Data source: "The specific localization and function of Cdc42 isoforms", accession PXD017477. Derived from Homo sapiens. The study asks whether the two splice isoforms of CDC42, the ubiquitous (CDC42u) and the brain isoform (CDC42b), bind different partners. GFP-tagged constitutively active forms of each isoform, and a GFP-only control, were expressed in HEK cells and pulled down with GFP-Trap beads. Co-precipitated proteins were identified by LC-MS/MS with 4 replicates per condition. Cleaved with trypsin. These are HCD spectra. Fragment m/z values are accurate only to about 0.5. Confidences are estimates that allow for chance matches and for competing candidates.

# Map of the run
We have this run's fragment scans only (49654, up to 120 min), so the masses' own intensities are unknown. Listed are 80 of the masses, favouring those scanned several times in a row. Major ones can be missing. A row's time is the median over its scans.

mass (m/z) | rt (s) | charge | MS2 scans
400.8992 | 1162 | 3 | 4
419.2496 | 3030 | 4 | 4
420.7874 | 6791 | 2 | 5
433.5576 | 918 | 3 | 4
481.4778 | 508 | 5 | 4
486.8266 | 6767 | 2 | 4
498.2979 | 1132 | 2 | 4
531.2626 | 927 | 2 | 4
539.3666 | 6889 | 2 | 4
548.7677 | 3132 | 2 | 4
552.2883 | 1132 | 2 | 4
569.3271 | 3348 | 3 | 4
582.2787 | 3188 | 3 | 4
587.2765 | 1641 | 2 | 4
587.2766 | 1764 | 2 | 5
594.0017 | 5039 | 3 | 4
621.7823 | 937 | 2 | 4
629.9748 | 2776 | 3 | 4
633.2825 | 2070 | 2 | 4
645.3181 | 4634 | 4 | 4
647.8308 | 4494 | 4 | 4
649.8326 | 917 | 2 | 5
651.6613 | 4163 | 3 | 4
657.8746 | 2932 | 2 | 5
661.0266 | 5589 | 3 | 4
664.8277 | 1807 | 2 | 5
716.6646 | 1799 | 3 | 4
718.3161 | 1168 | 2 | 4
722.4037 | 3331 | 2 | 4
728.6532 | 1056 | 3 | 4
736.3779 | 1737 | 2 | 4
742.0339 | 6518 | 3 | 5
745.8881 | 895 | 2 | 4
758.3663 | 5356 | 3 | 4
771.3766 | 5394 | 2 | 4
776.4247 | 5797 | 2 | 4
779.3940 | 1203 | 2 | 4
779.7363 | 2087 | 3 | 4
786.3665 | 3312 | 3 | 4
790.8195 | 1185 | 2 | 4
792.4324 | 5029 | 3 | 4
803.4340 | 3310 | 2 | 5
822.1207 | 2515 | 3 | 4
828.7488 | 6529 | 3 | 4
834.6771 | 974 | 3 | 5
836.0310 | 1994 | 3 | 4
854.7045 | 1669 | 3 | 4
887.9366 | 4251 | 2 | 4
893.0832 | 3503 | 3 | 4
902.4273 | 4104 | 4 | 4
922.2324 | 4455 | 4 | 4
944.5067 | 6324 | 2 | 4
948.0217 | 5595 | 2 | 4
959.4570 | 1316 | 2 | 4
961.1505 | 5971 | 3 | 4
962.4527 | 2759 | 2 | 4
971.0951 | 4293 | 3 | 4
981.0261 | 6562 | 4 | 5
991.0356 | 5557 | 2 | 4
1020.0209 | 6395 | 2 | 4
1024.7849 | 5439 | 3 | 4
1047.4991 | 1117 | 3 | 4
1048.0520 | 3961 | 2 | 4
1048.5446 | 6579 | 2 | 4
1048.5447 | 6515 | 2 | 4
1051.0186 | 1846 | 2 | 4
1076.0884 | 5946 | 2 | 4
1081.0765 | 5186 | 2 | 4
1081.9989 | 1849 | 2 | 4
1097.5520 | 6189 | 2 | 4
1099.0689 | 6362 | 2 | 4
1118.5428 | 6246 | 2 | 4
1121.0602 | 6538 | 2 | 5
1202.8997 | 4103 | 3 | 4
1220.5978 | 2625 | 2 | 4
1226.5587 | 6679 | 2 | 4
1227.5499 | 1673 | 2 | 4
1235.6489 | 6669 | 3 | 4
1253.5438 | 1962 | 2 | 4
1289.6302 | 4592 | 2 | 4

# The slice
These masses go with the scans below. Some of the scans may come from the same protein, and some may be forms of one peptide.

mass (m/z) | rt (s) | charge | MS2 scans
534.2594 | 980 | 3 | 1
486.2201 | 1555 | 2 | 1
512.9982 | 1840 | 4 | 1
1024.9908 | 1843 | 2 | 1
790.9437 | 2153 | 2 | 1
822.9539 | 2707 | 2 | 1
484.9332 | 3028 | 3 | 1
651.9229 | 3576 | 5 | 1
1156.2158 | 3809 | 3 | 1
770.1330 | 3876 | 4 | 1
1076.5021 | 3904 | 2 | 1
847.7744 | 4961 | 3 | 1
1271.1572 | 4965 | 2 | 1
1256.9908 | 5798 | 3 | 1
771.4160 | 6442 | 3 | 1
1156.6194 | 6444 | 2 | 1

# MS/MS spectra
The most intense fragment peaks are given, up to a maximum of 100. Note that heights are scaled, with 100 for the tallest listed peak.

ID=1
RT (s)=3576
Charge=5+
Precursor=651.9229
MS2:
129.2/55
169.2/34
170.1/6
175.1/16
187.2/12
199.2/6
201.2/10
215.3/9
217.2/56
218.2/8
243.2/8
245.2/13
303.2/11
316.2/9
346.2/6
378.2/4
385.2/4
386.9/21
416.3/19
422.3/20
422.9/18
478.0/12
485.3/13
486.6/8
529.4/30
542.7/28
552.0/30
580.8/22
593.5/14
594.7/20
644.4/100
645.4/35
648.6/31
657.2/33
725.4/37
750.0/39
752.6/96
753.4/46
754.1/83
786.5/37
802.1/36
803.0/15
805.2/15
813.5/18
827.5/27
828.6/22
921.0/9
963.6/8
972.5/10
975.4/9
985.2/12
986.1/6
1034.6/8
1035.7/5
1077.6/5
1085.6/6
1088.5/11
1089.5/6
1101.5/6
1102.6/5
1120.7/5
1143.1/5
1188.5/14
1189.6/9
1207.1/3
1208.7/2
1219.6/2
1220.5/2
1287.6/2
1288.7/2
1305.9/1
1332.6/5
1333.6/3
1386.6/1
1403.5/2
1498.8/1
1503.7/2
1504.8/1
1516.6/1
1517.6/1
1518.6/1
Putative peptide: IMNHEERFQFPSHVTDVSEEAKDLIQR (near certain, 99%)
Peak identities: 175.1 = y1; 217.2 = a2; 245.2 = b2; 303.2 = y2; 386.9 = y6++; 416.3 = y3; 422.3 = y7++; 529.4 = y4; 580.8 = y15+++; 593.5 = b9++; 644.4 = y5; 645.4 = y5 M+1; 648.6 = precursor-H2O^5; 657.2 = b16+++; 752.6 = y13++; 754.1 = b6; 802.1 = y14++; 805.2 = b20+++; 827.5 = b13++; 921.0 = y23+++; 972.5 = y8; 985.2 = b16++; 1034.6 = b17++; 1101.5 = y9; 1102.6 = y9 M+1; 1188.5 = y10; 1189.6 = y10 M+1; 1207.1 = b20++; 1287.6 = y11; 1288.7 = y11 M+1; 1332.6 = b10; 1333.6 = b10 M+1

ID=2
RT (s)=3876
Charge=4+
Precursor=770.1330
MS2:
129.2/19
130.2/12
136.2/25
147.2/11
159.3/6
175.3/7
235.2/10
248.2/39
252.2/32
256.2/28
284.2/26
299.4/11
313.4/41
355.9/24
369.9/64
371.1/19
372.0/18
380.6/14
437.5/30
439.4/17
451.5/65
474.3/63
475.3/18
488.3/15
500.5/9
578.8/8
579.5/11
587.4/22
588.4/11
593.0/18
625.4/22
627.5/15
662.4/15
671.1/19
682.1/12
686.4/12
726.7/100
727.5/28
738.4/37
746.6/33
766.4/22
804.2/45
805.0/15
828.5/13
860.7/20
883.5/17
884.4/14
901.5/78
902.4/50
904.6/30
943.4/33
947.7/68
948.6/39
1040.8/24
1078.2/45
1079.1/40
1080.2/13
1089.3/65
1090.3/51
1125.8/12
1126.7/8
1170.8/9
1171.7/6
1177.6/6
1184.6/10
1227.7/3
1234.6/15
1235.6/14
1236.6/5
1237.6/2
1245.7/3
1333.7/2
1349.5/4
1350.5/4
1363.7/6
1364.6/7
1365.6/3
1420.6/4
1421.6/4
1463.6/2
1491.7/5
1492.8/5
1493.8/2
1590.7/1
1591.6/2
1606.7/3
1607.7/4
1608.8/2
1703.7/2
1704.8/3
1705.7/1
Putative peptide: NHHVHLYPWSSLDGAEGSFDIKLPETK (near certain, 99%)
Peak identities: 129.2 = y1-H2O; 136.2 = Imm-Y; 147.2 = y1; 159.3 = Imm-W; 235.2 = b2-NH3; 248.2 = y2; 252.2 = b2; 313.4 = b5++; 369.9 = b6++; 451.5 = b7++; 474.3 = y4; 475.3 = y4 M+1; 488.3 = b4; 587.4 = y5; 588.4 = y5 M+1; 593.0 = b9++; 625.4 = b5; 726.7 = y20+++; 738.4 = b6; 746.6 = y14++; 804.2 = y15++; 828.5 = y7; 860.7 = y16++; 883.5 = b7-H2O; 901.5 = b7; 902.4 = b7 M+1; 947.7 = y18++; 1040.8 = y19++; 1089.3 = y20++; 1125.8 = b20++; 1170.8 = y21++; 1177.6 = y10; 1184.6 = b9; 1234.6 = y11; 1235.6 = y11 M+1; 1363.7 = y12; 1491.7 = y14; 1492.8 = y14 M+1

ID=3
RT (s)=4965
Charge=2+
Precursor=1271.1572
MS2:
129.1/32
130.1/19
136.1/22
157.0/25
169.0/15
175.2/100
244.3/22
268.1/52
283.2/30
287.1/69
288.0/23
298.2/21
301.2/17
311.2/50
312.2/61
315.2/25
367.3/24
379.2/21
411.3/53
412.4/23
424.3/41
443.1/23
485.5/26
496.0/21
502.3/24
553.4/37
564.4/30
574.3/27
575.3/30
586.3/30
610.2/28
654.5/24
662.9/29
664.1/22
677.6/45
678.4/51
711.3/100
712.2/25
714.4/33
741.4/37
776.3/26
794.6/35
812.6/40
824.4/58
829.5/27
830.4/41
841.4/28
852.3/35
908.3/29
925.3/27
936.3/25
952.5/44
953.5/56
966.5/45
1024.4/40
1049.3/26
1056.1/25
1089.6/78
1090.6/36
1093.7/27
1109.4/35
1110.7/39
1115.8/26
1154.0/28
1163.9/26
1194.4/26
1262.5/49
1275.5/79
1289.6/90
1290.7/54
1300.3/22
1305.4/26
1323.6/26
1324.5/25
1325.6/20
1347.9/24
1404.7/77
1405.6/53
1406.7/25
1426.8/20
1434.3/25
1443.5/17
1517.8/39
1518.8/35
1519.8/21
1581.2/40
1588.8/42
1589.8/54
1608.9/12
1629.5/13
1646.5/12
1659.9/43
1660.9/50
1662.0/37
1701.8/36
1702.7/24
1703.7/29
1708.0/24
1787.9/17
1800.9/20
Putative peptide: FYIGEMVLAIDSIHQLHYVHR (near certain, 99%)
Peak identities: 136.1 = Imm-Y; 157.0 = y1-H2O; 175.2 = y1; 283.2 = a2; 311.2 = b2; 312.2 = y2; 411.3 = y3; 424.3 = b3; 574.3 = y4; 610.2 = b5; 711.3 = y5; 712.2 = y5 M+1; 741.4 = b6; 824.4 = y6; 952.5 = y7; 953.5 = b8; 966.5 = y16++; 1024.4 = b9; 1089.6 = y8; 1090.6 = y8 M+1; 1262.5 = precursor-H2O++; 1289.6 = y10; 1290.7 = y10 M+1; 1404.7 = y11; 1405.6 = y11 M+1; 1517.8 = y12; 1518.8 = y12 M+1; 1588.8 = y13; 1589.8 = b14; 1701.8 = y14; 1702.7 = y14 M+1; 1800.9 = y15

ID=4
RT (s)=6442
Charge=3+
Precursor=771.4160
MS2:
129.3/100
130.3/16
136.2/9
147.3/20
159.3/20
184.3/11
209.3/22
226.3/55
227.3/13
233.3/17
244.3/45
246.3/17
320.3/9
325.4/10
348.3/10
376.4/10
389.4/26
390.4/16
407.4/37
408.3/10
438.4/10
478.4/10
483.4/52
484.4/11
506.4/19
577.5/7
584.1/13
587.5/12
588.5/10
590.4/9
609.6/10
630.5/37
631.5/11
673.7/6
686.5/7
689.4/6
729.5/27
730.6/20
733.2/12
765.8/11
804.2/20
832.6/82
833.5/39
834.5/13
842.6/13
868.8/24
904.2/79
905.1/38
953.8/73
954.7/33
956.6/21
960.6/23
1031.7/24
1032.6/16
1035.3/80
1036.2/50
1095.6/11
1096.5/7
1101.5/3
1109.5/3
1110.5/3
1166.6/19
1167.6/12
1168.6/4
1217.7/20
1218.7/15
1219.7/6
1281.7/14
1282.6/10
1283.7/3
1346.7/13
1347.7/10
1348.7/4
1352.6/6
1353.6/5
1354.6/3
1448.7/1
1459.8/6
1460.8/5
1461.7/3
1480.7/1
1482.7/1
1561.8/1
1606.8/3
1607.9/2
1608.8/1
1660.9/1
Putative peptide: DKYVAEFLEWAKPFTQLVK (near certain, 99%)
Peak identities: 129.3 = y1-H2O; 136.2 = Imm-Y; 147.3 = y1; 159.3 = Imm-W; 226.3 = b2-H2O; 244.3 = b2; 246.3 = y2; 389.4 = b3-H2O; 407.4 = b3; 408.3 = b3 M+1; 506.4 = b4; 577.5 = b5; 609.6 = y10++ or b15+++; 689.4 = b6-NH3; 765.8 = precursor-H2O+++; 804.2 = y13++; 832.6 = y7; 833.5 = y7 M+1; 868.8 = y14++; 904.2 = y15++; 953.8 = y16++; 960.6 = y8; 1031.7 = y9; 1032.6 = y9 M+1; 1035.3 = y17++; 1095.6 = b9; 1096.5 = b9 M+1; 1217.7 = y10; 1218.7 = y10 M+1; 1281.7 = b10; 1282.6 = b10 M+1; 1346.7 = y11; 1347.7 = y11 M+1; 1352.6 = b11; 1353.6 = b11 M+1; 1459.8 = y12; 1460.8 = y12 M+1; 1480.7 = b12; 1606.8 = y13; 1607.9 = y13 M+1

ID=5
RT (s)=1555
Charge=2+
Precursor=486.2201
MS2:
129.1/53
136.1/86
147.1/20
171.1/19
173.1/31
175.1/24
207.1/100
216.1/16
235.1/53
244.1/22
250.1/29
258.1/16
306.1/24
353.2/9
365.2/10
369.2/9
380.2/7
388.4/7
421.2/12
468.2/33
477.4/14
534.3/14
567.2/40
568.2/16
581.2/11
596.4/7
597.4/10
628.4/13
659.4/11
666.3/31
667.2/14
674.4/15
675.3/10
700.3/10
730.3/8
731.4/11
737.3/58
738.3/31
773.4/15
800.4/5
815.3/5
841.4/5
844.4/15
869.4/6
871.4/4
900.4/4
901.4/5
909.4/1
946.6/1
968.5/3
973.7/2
Putative peptide: AYAVVCDCK (very likely, 90%)
Peak identities: 129.1 = y1-H2O; 136.1 = Imm-Y; 147.1 = y1; 207.1 = a2; 235.1 = b2; 250.1 = y2; 306.1 = b3; 365.2 = y3; 369.2 = y7++; 468.2 = y4; 477.4 = precursor-H2O++; 567.2 = y5; 568.2 = y5 M+1; 666.3 = y6; 667.2 = y6 M+1; 737.3 = y7; 738.3 = y7 M+1; 900.4 = y8

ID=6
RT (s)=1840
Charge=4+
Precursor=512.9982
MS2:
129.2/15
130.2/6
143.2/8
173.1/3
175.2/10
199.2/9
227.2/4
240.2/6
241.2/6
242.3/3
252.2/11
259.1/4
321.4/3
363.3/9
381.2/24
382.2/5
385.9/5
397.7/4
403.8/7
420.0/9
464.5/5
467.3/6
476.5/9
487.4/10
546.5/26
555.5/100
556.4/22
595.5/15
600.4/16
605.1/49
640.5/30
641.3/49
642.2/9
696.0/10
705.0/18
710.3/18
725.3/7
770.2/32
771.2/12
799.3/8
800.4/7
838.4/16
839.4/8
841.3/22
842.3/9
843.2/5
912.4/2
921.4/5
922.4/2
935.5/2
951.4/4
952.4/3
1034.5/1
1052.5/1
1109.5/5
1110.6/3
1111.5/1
Putative peptide: HNEMEEAVGTIKDKYER (near certain, 99%)
Peak identities: 175.2 = y1; 252.2 = b2; 321.4 = b5++; 363.3 = b3-H2O; 381.2 = b3; 382.2 = b3 M+1; 385.9 = b6++; 403.8 = y10+++; 420.0 = y6++; 467.3 = y3; 476.5 = y7++; 546.5 = y9-H2O++; 555.5 = y9++; 595.5 = y4; 600.4 = y15+++; 605.1 = y10++; 640.5 = y11++; 641.3 = b5; 642.2 = b5 M+1; 696.0 = y12-H2O++; 705.0 = y12++; 710.3 = y5; 770.2 = b6; 771.2 = b6 M+1; 838.4 = y6; 839.4 = y6 M+1; 841.3 = b7; 842.3 = b7 M+1; 951.4 = y7; 952.4 = y7 M+1; 1052.5 = y8; 1109.5 = y9; 1110.6 = y9 M+1

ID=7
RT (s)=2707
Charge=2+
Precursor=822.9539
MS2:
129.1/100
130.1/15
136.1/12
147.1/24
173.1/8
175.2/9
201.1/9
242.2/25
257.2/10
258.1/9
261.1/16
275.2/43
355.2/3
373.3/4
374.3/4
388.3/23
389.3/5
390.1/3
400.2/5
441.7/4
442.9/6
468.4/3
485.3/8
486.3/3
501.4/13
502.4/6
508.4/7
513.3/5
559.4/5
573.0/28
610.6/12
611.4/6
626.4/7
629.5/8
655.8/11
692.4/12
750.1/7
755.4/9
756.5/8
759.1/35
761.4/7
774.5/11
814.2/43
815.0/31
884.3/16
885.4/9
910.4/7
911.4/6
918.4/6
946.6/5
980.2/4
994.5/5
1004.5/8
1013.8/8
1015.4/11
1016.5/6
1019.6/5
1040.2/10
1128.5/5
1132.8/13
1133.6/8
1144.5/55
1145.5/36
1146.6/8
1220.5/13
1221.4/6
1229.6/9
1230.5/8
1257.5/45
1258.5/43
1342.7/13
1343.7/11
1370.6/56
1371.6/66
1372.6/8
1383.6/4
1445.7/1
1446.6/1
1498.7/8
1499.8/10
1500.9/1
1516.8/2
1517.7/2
Putative peptide: NRELLEEMEILKK (near certain, 99%)
Peak identities: 129.1 = y1-H2O; 147.1 = y1; 257.2 = y2-H2O; 275.2 = y2; 388.3 = y3; 389.3 = y3 M+1; 400.2 = b3; 485.3 = a4; 501.4 = y4; 502.4 = y4 M+1; 513.3 = b4; 573.0 = b9++; 626.4 = b5; 755.4 = b6; 761.4 = y6; 814.2 = precursor-H2O++; 884.3 = b7; 885.4 = b7 M+1; 1015.4 = b8; 1016.5 = b8 M+1; 1019.6 = y8; 1132.8 = y9; 1133.6 = y9 M+1; 1144.5 = b9; 1145.5 = b9 M+1; 1229.6 = a10; 1257.5 = b10; 1258.5 = b10 M+1; 1342.7 = a11; 1370.6 = b11; 1498.7 = b12

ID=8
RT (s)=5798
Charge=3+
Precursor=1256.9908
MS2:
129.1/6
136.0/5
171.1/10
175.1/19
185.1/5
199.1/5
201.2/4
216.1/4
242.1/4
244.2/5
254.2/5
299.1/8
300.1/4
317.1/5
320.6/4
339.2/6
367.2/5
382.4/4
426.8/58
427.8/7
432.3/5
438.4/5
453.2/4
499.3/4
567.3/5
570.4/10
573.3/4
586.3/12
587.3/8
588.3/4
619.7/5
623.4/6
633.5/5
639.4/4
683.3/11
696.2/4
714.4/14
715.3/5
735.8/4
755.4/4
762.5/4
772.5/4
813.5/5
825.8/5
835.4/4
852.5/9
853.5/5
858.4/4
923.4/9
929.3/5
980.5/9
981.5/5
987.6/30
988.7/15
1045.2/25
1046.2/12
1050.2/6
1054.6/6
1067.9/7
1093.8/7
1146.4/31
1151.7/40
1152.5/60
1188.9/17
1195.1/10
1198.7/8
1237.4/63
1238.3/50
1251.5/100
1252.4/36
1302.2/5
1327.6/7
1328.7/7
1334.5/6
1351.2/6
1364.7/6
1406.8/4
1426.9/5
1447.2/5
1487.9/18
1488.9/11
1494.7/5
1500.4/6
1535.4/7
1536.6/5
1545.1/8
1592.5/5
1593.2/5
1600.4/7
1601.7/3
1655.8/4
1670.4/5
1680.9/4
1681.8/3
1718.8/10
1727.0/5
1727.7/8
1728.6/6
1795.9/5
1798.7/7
Putative peptide: STQPGVIASQVLDLRDDEFSVSSVLASDVIHATRR (very likely, 90%)
Peak identities: 171.1 = b2-H2O; 175.1 = y1; 299.1 = b3-H2O; 317.1 = b3; 320.6 = y5++; 426.8 = y7++; 432.3 = y3; 453.2 = b5-H2O; 570.4 = b6; 683.3 = b7; 835.4 = y7-NH3; 852.5 = y7; 853.5 = y7 M+1; 923.4 = y17++; 987.6 = y18++; 1045.2 = y19++; 1054.6 = y9; 1151.7 = y32+++; 1237.4 = y22++; 1351.2 = y24++; 1406.8 = y13-H2O; 1600.4 = y29++; 1727.0 = y32++; 1795.9 = b17

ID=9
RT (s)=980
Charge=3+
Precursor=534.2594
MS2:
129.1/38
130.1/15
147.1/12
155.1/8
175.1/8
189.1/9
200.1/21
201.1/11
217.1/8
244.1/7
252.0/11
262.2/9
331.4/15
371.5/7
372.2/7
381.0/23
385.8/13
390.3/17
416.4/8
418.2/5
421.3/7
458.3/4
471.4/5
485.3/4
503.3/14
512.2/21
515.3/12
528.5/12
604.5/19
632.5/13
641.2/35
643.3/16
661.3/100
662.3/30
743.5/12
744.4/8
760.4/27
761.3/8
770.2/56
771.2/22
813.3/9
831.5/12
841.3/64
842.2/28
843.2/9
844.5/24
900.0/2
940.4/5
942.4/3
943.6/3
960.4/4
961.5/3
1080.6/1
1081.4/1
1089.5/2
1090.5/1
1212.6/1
Relative to scan 6, this peptide measures about 448.21 Da lighter. The peaks in common include scan 6's b2, b5, b6, b6++ and b7. Shifted by that mass: scan 6's y4 to 147.1 (y1 here), y5 to 262.2 (y2 here), y6 to 390.3 (y3 here), y7 to 503.3 (y4 here), y8 to 604.5 (y5 here).
Putative peptide: HNEMEEAVGTIKDK (near certain, 99%)
Peak identities: 129.1 = y1-H2O; 147.1 = y1; 244.1 = y2-H2O; 252.0 = b2; 262.2 = y2; 331.4 = y6++; 381.0 = y7++; 385.8 = b6++; 390.3 = y3; 416.4 = y8++; 421.3 = b7++; 485.3 = y4-H2O; 503.3 = y4; 512.2 = b4; 528.5 = precursor-H2O+++; 604.5 = y5; 641.2 = b5; 643.3 = y6-H2O; 661.3 = y6; 662.3 = y6 M+1; 760.4 = y7; 761.3 = y7 M+1; 770.2 = b6; 771.2 = b6 M+1; 831.5 = y8; 841.3 = b7; 842.2 = b7 M+1; 940.4 = b8; 942.4 = y9-H2O; 960.4 = y9; 961.5 = y9 M+1; 1081.4 = b10-NH3; 1089.5 = y10; 1090.5 = y10 M+1

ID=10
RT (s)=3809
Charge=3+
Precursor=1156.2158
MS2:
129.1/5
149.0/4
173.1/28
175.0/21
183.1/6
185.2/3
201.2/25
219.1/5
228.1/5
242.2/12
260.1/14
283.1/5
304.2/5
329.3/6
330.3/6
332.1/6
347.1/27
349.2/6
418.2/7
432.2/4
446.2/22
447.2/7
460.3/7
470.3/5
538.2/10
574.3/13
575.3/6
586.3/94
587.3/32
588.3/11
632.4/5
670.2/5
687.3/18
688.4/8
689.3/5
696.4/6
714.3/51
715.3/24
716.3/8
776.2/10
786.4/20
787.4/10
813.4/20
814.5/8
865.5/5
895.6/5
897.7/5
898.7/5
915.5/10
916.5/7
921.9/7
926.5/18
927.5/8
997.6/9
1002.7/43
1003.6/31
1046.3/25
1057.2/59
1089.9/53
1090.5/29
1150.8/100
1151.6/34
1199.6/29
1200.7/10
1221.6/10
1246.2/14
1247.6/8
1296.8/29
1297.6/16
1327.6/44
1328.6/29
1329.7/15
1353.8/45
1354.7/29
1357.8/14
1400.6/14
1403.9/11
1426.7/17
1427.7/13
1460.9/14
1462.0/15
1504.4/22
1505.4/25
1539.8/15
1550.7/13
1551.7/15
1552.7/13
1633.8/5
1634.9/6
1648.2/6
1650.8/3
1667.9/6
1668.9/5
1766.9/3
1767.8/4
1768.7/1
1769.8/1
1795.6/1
Putative peptide: SIMQSNTLTKDEDVQRDLEHSLQMEAYER (near certain, 99%)
Peak identities: 173.1 = a2; 175.0 = y1; 183.1 = b2-H2O; 201.2 = b2; 332.1 = b3; 432.2 = a4; 460.3 = b4; 538.2 = y4; 632.4 = y10++; 926.5 = y7; 927.5 = y7 M+1; 1002.7 = y16++; 1089.9 = y27+++; 1246.2 = y20++; 1296.8 = y21++; 1400.6 = b24++; 1403.9 = y23++; 1460.9 = y24++; 1504.4 = y25++; 1633.8 = y27++

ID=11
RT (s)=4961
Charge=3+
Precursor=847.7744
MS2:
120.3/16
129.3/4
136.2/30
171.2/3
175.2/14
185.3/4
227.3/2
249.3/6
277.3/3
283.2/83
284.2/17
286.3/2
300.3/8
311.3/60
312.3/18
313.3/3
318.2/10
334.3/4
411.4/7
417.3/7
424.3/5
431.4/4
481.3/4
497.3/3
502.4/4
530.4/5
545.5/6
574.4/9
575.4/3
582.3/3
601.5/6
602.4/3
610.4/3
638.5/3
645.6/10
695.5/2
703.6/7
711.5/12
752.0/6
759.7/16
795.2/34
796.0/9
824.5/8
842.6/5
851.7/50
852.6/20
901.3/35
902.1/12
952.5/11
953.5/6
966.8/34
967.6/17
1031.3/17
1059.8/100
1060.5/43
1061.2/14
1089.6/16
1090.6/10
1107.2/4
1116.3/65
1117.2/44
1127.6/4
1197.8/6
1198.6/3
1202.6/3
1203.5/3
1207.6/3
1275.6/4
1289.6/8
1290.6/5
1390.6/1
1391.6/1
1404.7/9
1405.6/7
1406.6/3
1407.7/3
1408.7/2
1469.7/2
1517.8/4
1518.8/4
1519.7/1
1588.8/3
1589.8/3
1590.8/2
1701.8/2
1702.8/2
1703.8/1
The same neutral mass as scan 3, in a different charge state and at about the same time. The peaks in common include that scan's y6, y7, y8, y10, y11, y12, y13 and y16++.
Putative peptide: FYIGEMVLAIDSIHQLHYVHR (near certain, 99%)
Peak identities: 120.3 = Imm-F; 136.2 = Imm-Y; 175.2 = y1; 283.2 = a2; 311.3 = b2; 312.3 = y2; 411.4 = y3; 424.3 = b3; 481.3 = b4; 545.5 = y8++; 574.4 = y4; 575.4 = y4 M+1; 582.3 = a5; 610.4 = b5; 645.6 = y10++; 711.5 = y5; 759.7 = y12++; 795.2 = y13++; 824.5 = y6; 851.7 = y14++; 901.3 = y15++; 952.5 = y7; 966.8 = y16++; 1031.3 = y17++; 1059.8 = y18++; 1089.6 = y8; 1090.6 = y8 M+1; 1116.3 = y19++; 1197.8 = y20++; 1202.6 = y9; 1203.5 = y9 M+1; 1289.6 = y10; 1290.6 = y10 M+1; 1404.7 = y11; 1405.6 = y11 M+1; 1517.8 = y12; 1518.8 = y12 M+1; 1588.8 = y13

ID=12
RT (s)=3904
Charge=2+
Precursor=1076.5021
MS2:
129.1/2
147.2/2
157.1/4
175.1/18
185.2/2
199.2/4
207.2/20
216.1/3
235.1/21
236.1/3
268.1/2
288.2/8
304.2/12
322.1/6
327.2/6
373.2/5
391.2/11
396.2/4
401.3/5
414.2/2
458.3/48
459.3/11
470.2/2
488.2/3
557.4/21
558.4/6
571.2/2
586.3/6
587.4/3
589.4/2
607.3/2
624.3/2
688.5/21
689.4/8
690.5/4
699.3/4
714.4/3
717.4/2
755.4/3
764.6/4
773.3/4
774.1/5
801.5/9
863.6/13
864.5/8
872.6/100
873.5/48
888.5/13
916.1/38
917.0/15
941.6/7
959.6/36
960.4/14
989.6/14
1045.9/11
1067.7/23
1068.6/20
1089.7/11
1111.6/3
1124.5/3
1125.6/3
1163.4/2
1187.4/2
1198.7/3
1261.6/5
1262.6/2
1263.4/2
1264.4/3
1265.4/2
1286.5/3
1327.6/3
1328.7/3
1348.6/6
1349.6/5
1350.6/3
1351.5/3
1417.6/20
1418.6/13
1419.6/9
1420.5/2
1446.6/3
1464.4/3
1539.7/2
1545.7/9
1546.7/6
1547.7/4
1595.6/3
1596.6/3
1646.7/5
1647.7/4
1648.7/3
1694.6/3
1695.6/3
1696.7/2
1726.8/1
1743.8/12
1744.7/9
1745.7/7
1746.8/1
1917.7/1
Putative peptide: SFSSPTQCS[-18.0106]H[+15.9949]CTSLMVGLIR (toss-up, 40%)
Peak identities: 157.1 = y1-H2O; 175.1 = y1; 207.2 = a2; 235.1 = b2; 288.2 = y2; 304.2 = b3-H2O; 322.1 = b3; 391.2 = b4-H2O; 401.3 = y3; 458.3 = y4; 459.3 = y4 M+1; 488.2 = b5-H2O; 557.4 = y5; 558.4 = y5 M+1; 607.3 = b6; 688.5 = y6; 689.4 = y6 M+1; 717.4 = b7-H2O; 773.3 = y14++; 801.5 = y7; 863.6 = y16-H2O++; 872.6 = y16++; 888.5 = y8; 916.1 = y17++; 959.6 = y18++; 989.6 = y9; 1067.7 = precursor-H2O++; 1163.4 = b11; 1264.4 = b12; 1265.4 = b12 M+1; 1351.5 = b13; 1417.6 = y13; 1418.6 = y13 M+1; 1446.6 = b14-H2O; 1464.4 = b14; 1545.7 = y14; 1546.7 = y14 M+1; 1595.6 = b15; 1596.6 = b15 M+1; 1646.7 = y15; 1647.7 = y15 M+1; 1694.6 = b16; 1695.6 = b16 M+1; 1726.8 = y16-NH3; 1743.8 = y16; 1744.7 = y16 M+1

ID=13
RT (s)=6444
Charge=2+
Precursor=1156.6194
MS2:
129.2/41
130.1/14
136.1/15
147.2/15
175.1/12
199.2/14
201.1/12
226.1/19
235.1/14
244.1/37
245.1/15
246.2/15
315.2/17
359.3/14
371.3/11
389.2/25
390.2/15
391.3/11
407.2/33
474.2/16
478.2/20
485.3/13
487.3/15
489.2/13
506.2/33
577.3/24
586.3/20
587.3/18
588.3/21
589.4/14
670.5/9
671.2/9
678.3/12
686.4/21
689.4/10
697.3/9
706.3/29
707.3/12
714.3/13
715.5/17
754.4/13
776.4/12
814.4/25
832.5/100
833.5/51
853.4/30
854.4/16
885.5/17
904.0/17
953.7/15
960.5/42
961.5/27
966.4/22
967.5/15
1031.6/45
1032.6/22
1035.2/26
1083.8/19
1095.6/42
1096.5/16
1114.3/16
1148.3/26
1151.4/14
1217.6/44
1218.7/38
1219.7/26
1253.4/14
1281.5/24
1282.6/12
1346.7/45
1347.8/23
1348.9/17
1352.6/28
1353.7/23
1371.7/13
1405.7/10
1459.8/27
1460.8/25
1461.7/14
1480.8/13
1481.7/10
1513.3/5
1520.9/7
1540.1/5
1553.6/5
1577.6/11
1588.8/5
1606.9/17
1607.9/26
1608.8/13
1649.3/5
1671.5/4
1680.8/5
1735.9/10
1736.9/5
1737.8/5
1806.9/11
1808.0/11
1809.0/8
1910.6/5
Same neutral mass as scan 4, at another charge and at about the same time. Shared peaks include that scan's y9, y10, y11, y12, y13, y15++, y16++ and y17++.
Putative peptide: DKYVAEFLEWAKPFTQLVK (near certain, 99%)
Peak identities: 129.2 = y1-H2O; 136.1 = Imm-Y; 147.2 = y1; 226.1 = b2-H2O; 244.1 = b2; 359.3 = y3; 389.2 = b3-H2O; 407.2 = b3; 478.2 = a4; 487.3 = y4; 489.2 = b4-NH3; 506.2 = b4; 577.3 = b5; 588.3 = y5; 678.3 = a6; 706.3 = b6; 707.3 = b6 M+1; 832.5 = y7; 833.5 = y7 M+1; 853.4 = b7; 854.4 = b7 M+1; 904.0 = y15++; 953.7 = y16++; 960.5 = y8; 961.5 = y8 M+1; 966.4 = b8; 967.5 = b8 M+1; 1031.6 = y9; 1032.6 = y9 M+1; 1035.2 = y17++; 1095.6 = b9; 1096.5 = b9 M+1; 1217.6 = y10; 1218.7 = y10 M+1; 1281.5 = b10; 1282.6 = b10 M+1; 1346.7 = y11; 1347.8 = y11 M+1; 1352.6 = b11; 1353.7 = b11 M+1; 1459.8 = y12; 1460.8 = y12 M+1; 1480.8 = b12; 1481.7 = b12 M+1; 1577.6 = b13; 1588.8 = y13-H2O; 1606.9 = y13; 1735.9 = y14; 1736.9 = y14 M+1; 1806.9 = y15; 1808.0 = y15 M+1

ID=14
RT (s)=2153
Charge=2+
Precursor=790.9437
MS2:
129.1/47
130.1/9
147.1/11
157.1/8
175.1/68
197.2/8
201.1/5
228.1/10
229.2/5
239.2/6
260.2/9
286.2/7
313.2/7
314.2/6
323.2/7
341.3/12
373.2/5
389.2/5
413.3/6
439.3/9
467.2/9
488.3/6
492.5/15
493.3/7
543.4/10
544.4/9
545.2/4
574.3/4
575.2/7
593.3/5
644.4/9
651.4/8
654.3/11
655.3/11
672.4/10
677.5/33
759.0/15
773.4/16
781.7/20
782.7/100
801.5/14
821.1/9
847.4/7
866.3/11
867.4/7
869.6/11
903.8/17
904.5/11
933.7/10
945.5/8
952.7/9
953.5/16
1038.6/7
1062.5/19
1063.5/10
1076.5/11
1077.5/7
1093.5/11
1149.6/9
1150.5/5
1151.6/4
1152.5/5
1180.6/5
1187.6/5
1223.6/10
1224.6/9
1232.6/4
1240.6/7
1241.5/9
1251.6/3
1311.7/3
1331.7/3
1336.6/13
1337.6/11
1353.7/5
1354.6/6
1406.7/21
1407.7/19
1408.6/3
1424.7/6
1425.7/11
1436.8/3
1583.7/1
Putative peptide: KVLFYEEELVRR (near certain, 99%)
Peak identities: 157.1 = y1-H2O; 175.1 = y1; 228.1 = b2; 323.2 = b3-H2O; 341.3 = b3; 413.3 = y3-NH3; 488.3 = b4; 543.4 = y4; 651.4 = b5; 654.3 = y5-H2O; 672.4 = y5; 677.5 = y10++; 781.7 = precursor-H2O++; 801.5 = y6; 1038.6 = b8; 1076.5 = y8-NH3; 1077.5 = y8-NH3 M+1; 1093.5 = y8; 1151.6 = b9; 1223.6 = y9-NH3; 1224.6 = y9-NH3 M+1; 1232.6 = b10-H2O; 1240.6 = y9; 1336.6 = y10-NH3; 1337.6 = y10-NH3 M+1; 1353.7 = y10; 1406.7 = b11; 1407.7 = b11 M+1

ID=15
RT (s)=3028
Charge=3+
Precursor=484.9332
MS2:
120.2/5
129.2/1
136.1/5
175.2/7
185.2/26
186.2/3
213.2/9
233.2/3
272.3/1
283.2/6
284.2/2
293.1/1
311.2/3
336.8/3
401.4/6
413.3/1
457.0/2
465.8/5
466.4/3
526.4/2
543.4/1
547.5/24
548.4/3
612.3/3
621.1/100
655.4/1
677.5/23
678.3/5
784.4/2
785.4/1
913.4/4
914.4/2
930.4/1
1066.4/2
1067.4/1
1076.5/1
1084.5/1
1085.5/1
Relative to scan 14, the neutral mass is about 128.10 Da lighter. Shared peaks include scan 14's y1 and y10++. Moved by the same mass: scan 14's b3 to 213.2 (b2 here).
Putative peptide: VLFYEEELVRR (near certain, 99%)
Peak identities: 120.2 = Imm-F; 136.1 = Imm-Y; 175.2 = y1; 185.2 = a2; 213.2 = b2; 311.2 = y7+++; 336.8 = y5++; 401.4 = y6++; 465.8 = y7++; 547.5 = y8++; 621.1 = y9++; 677.5 = y10++; 784.4 = y6-NH3; 785.4 = y6-NH3 M+1; 913.4 = y7-NH3; 914.4 = y7-NH3 M+1

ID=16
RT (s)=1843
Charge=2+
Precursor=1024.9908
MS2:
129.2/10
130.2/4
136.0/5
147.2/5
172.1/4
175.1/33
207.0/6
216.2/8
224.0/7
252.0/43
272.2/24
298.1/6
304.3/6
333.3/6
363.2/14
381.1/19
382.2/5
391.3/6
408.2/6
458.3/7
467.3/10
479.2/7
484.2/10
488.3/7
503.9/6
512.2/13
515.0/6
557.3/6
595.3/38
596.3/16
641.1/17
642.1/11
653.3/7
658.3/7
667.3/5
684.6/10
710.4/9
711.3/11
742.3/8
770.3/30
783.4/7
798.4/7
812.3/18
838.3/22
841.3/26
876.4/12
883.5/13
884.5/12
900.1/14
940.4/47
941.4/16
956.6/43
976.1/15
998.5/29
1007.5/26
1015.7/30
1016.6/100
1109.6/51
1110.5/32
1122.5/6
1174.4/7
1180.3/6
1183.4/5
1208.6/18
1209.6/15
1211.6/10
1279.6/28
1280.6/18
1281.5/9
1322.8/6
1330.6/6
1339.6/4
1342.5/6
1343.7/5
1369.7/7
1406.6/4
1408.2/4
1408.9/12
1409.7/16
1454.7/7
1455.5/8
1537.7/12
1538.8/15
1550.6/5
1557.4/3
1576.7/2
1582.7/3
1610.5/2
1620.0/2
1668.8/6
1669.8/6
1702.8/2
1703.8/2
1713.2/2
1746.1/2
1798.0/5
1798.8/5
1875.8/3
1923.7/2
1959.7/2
Same neutral mass as scan 6, in a different charge state and at about the same time. The peaks in common include that scan's b6, b7, y1, y3, y4, y5, y6 and y9.
Putative peptide: HNEMEEAVGTIKDKYER (near certain, 99%)
Peak identities: 136.0 = Imm-Y; 175.1 = y1; 224.0 = a2; 252.0 = b2; 304.3 = y2; 363.2 = b3-H2O; 381.1 = b3; 382.2 = b3 M+1; 467.3 = y3; 484.2 = a4; 512.2 = b4; 595.3 = y4; 596.3 = y4 M+1; 641.1 = b5; 710.4 = y5; 742.3 = a6; 770.3 = b6; 838.3 = y6; 841.3 = b7; 940.4 = b8; 941.4 = b8 M+1; 956.6 = y16++; 1015.7 = precursor-H2O++; 1109.6 = y9; 1110.5 = y9 M+1; 1208.6 = y10; 1209.6 = y10 M+1; 1211.6 = b11; 1279.6 = y11; 1280.6 = y11 M+1; 1339.6 = b12; 1408.9 = y12; 1454.7 = b13; 1455.5 = b13 M+1; 1537.7 = y13; 1582.7 = b14; 1668.8 = y14; 1669.8 = y14 M+1; 1798.0 = y15; 1798.8 = y15 M+1

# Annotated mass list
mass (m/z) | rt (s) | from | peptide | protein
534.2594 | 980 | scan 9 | HNEMEEAVGTIKDK | CDC42BPB
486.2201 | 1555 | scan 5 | AYAVVCDCK | CDC42BPB
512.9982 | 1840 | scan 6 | HNEMEEAVGTIKDKYER | CDC42BPB
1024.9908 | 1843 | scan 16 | HNEMEEAVGTIKDKYER | CDC42BPB
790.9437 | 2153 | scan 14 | KVLFYEEELVRR | CDC42BPB
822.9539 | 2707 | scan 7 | NRELLEEMEILKK | CDC42BPB
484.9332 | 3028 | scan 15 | VLFYEEELVRR | CDC42BPB
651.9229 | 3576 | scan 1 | IMNHEERFQFPSHVTDVSEEAKDLIQR | CDC42BPB
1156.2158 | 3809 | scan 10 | SIMQSNTLTKDEDVQRDLEHSLQMEAYER | CDC42BPB
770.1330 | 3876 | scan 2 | NHHVHLYPWSSLDGAEGSFDIKLPETK | CDC42BPB
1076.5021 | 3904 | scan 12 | SFSSPTQCS[-18.0106]H[+15.9949]CTSLMVGLIR (only a guess) | CDC42BPB, if the peptide is right
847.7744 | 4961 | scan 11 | FYIGEMVLAIDSIHQLHYVHR | CDC42BPB
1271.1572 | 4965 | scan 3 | FYIGEMVLAIDSIHQLHYVHR | CDC42BPB
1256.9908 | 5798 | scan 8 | STQPGVIASQVLDLRDDEFSVSSVLASDVIHATRR | CDC42BPB
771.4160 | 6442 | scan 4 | DKYVAEFLEWAKPFTQLVK | CDC42BPB
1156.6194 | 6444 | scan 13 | DKYVAEFLEWAKPFTQLVK | CDC42BPB

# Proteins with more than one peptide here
- Scans 1, 2, 3, 4, 5, 6, 7, 8, 9, 10, 11, 13, 14, 15 and 16: 12 peptides of Serine/threonine-protein kinase MRCK beta (CDC42BPB, Q9Y5S2). These scans cover residues 49-67, 179-199, 293-319, 417-445, 693-704, 748-764, 918-930, 1117-1125, 1136-1170 and 1300-1326 of its 1711 residues. Scan 12 may belong here too.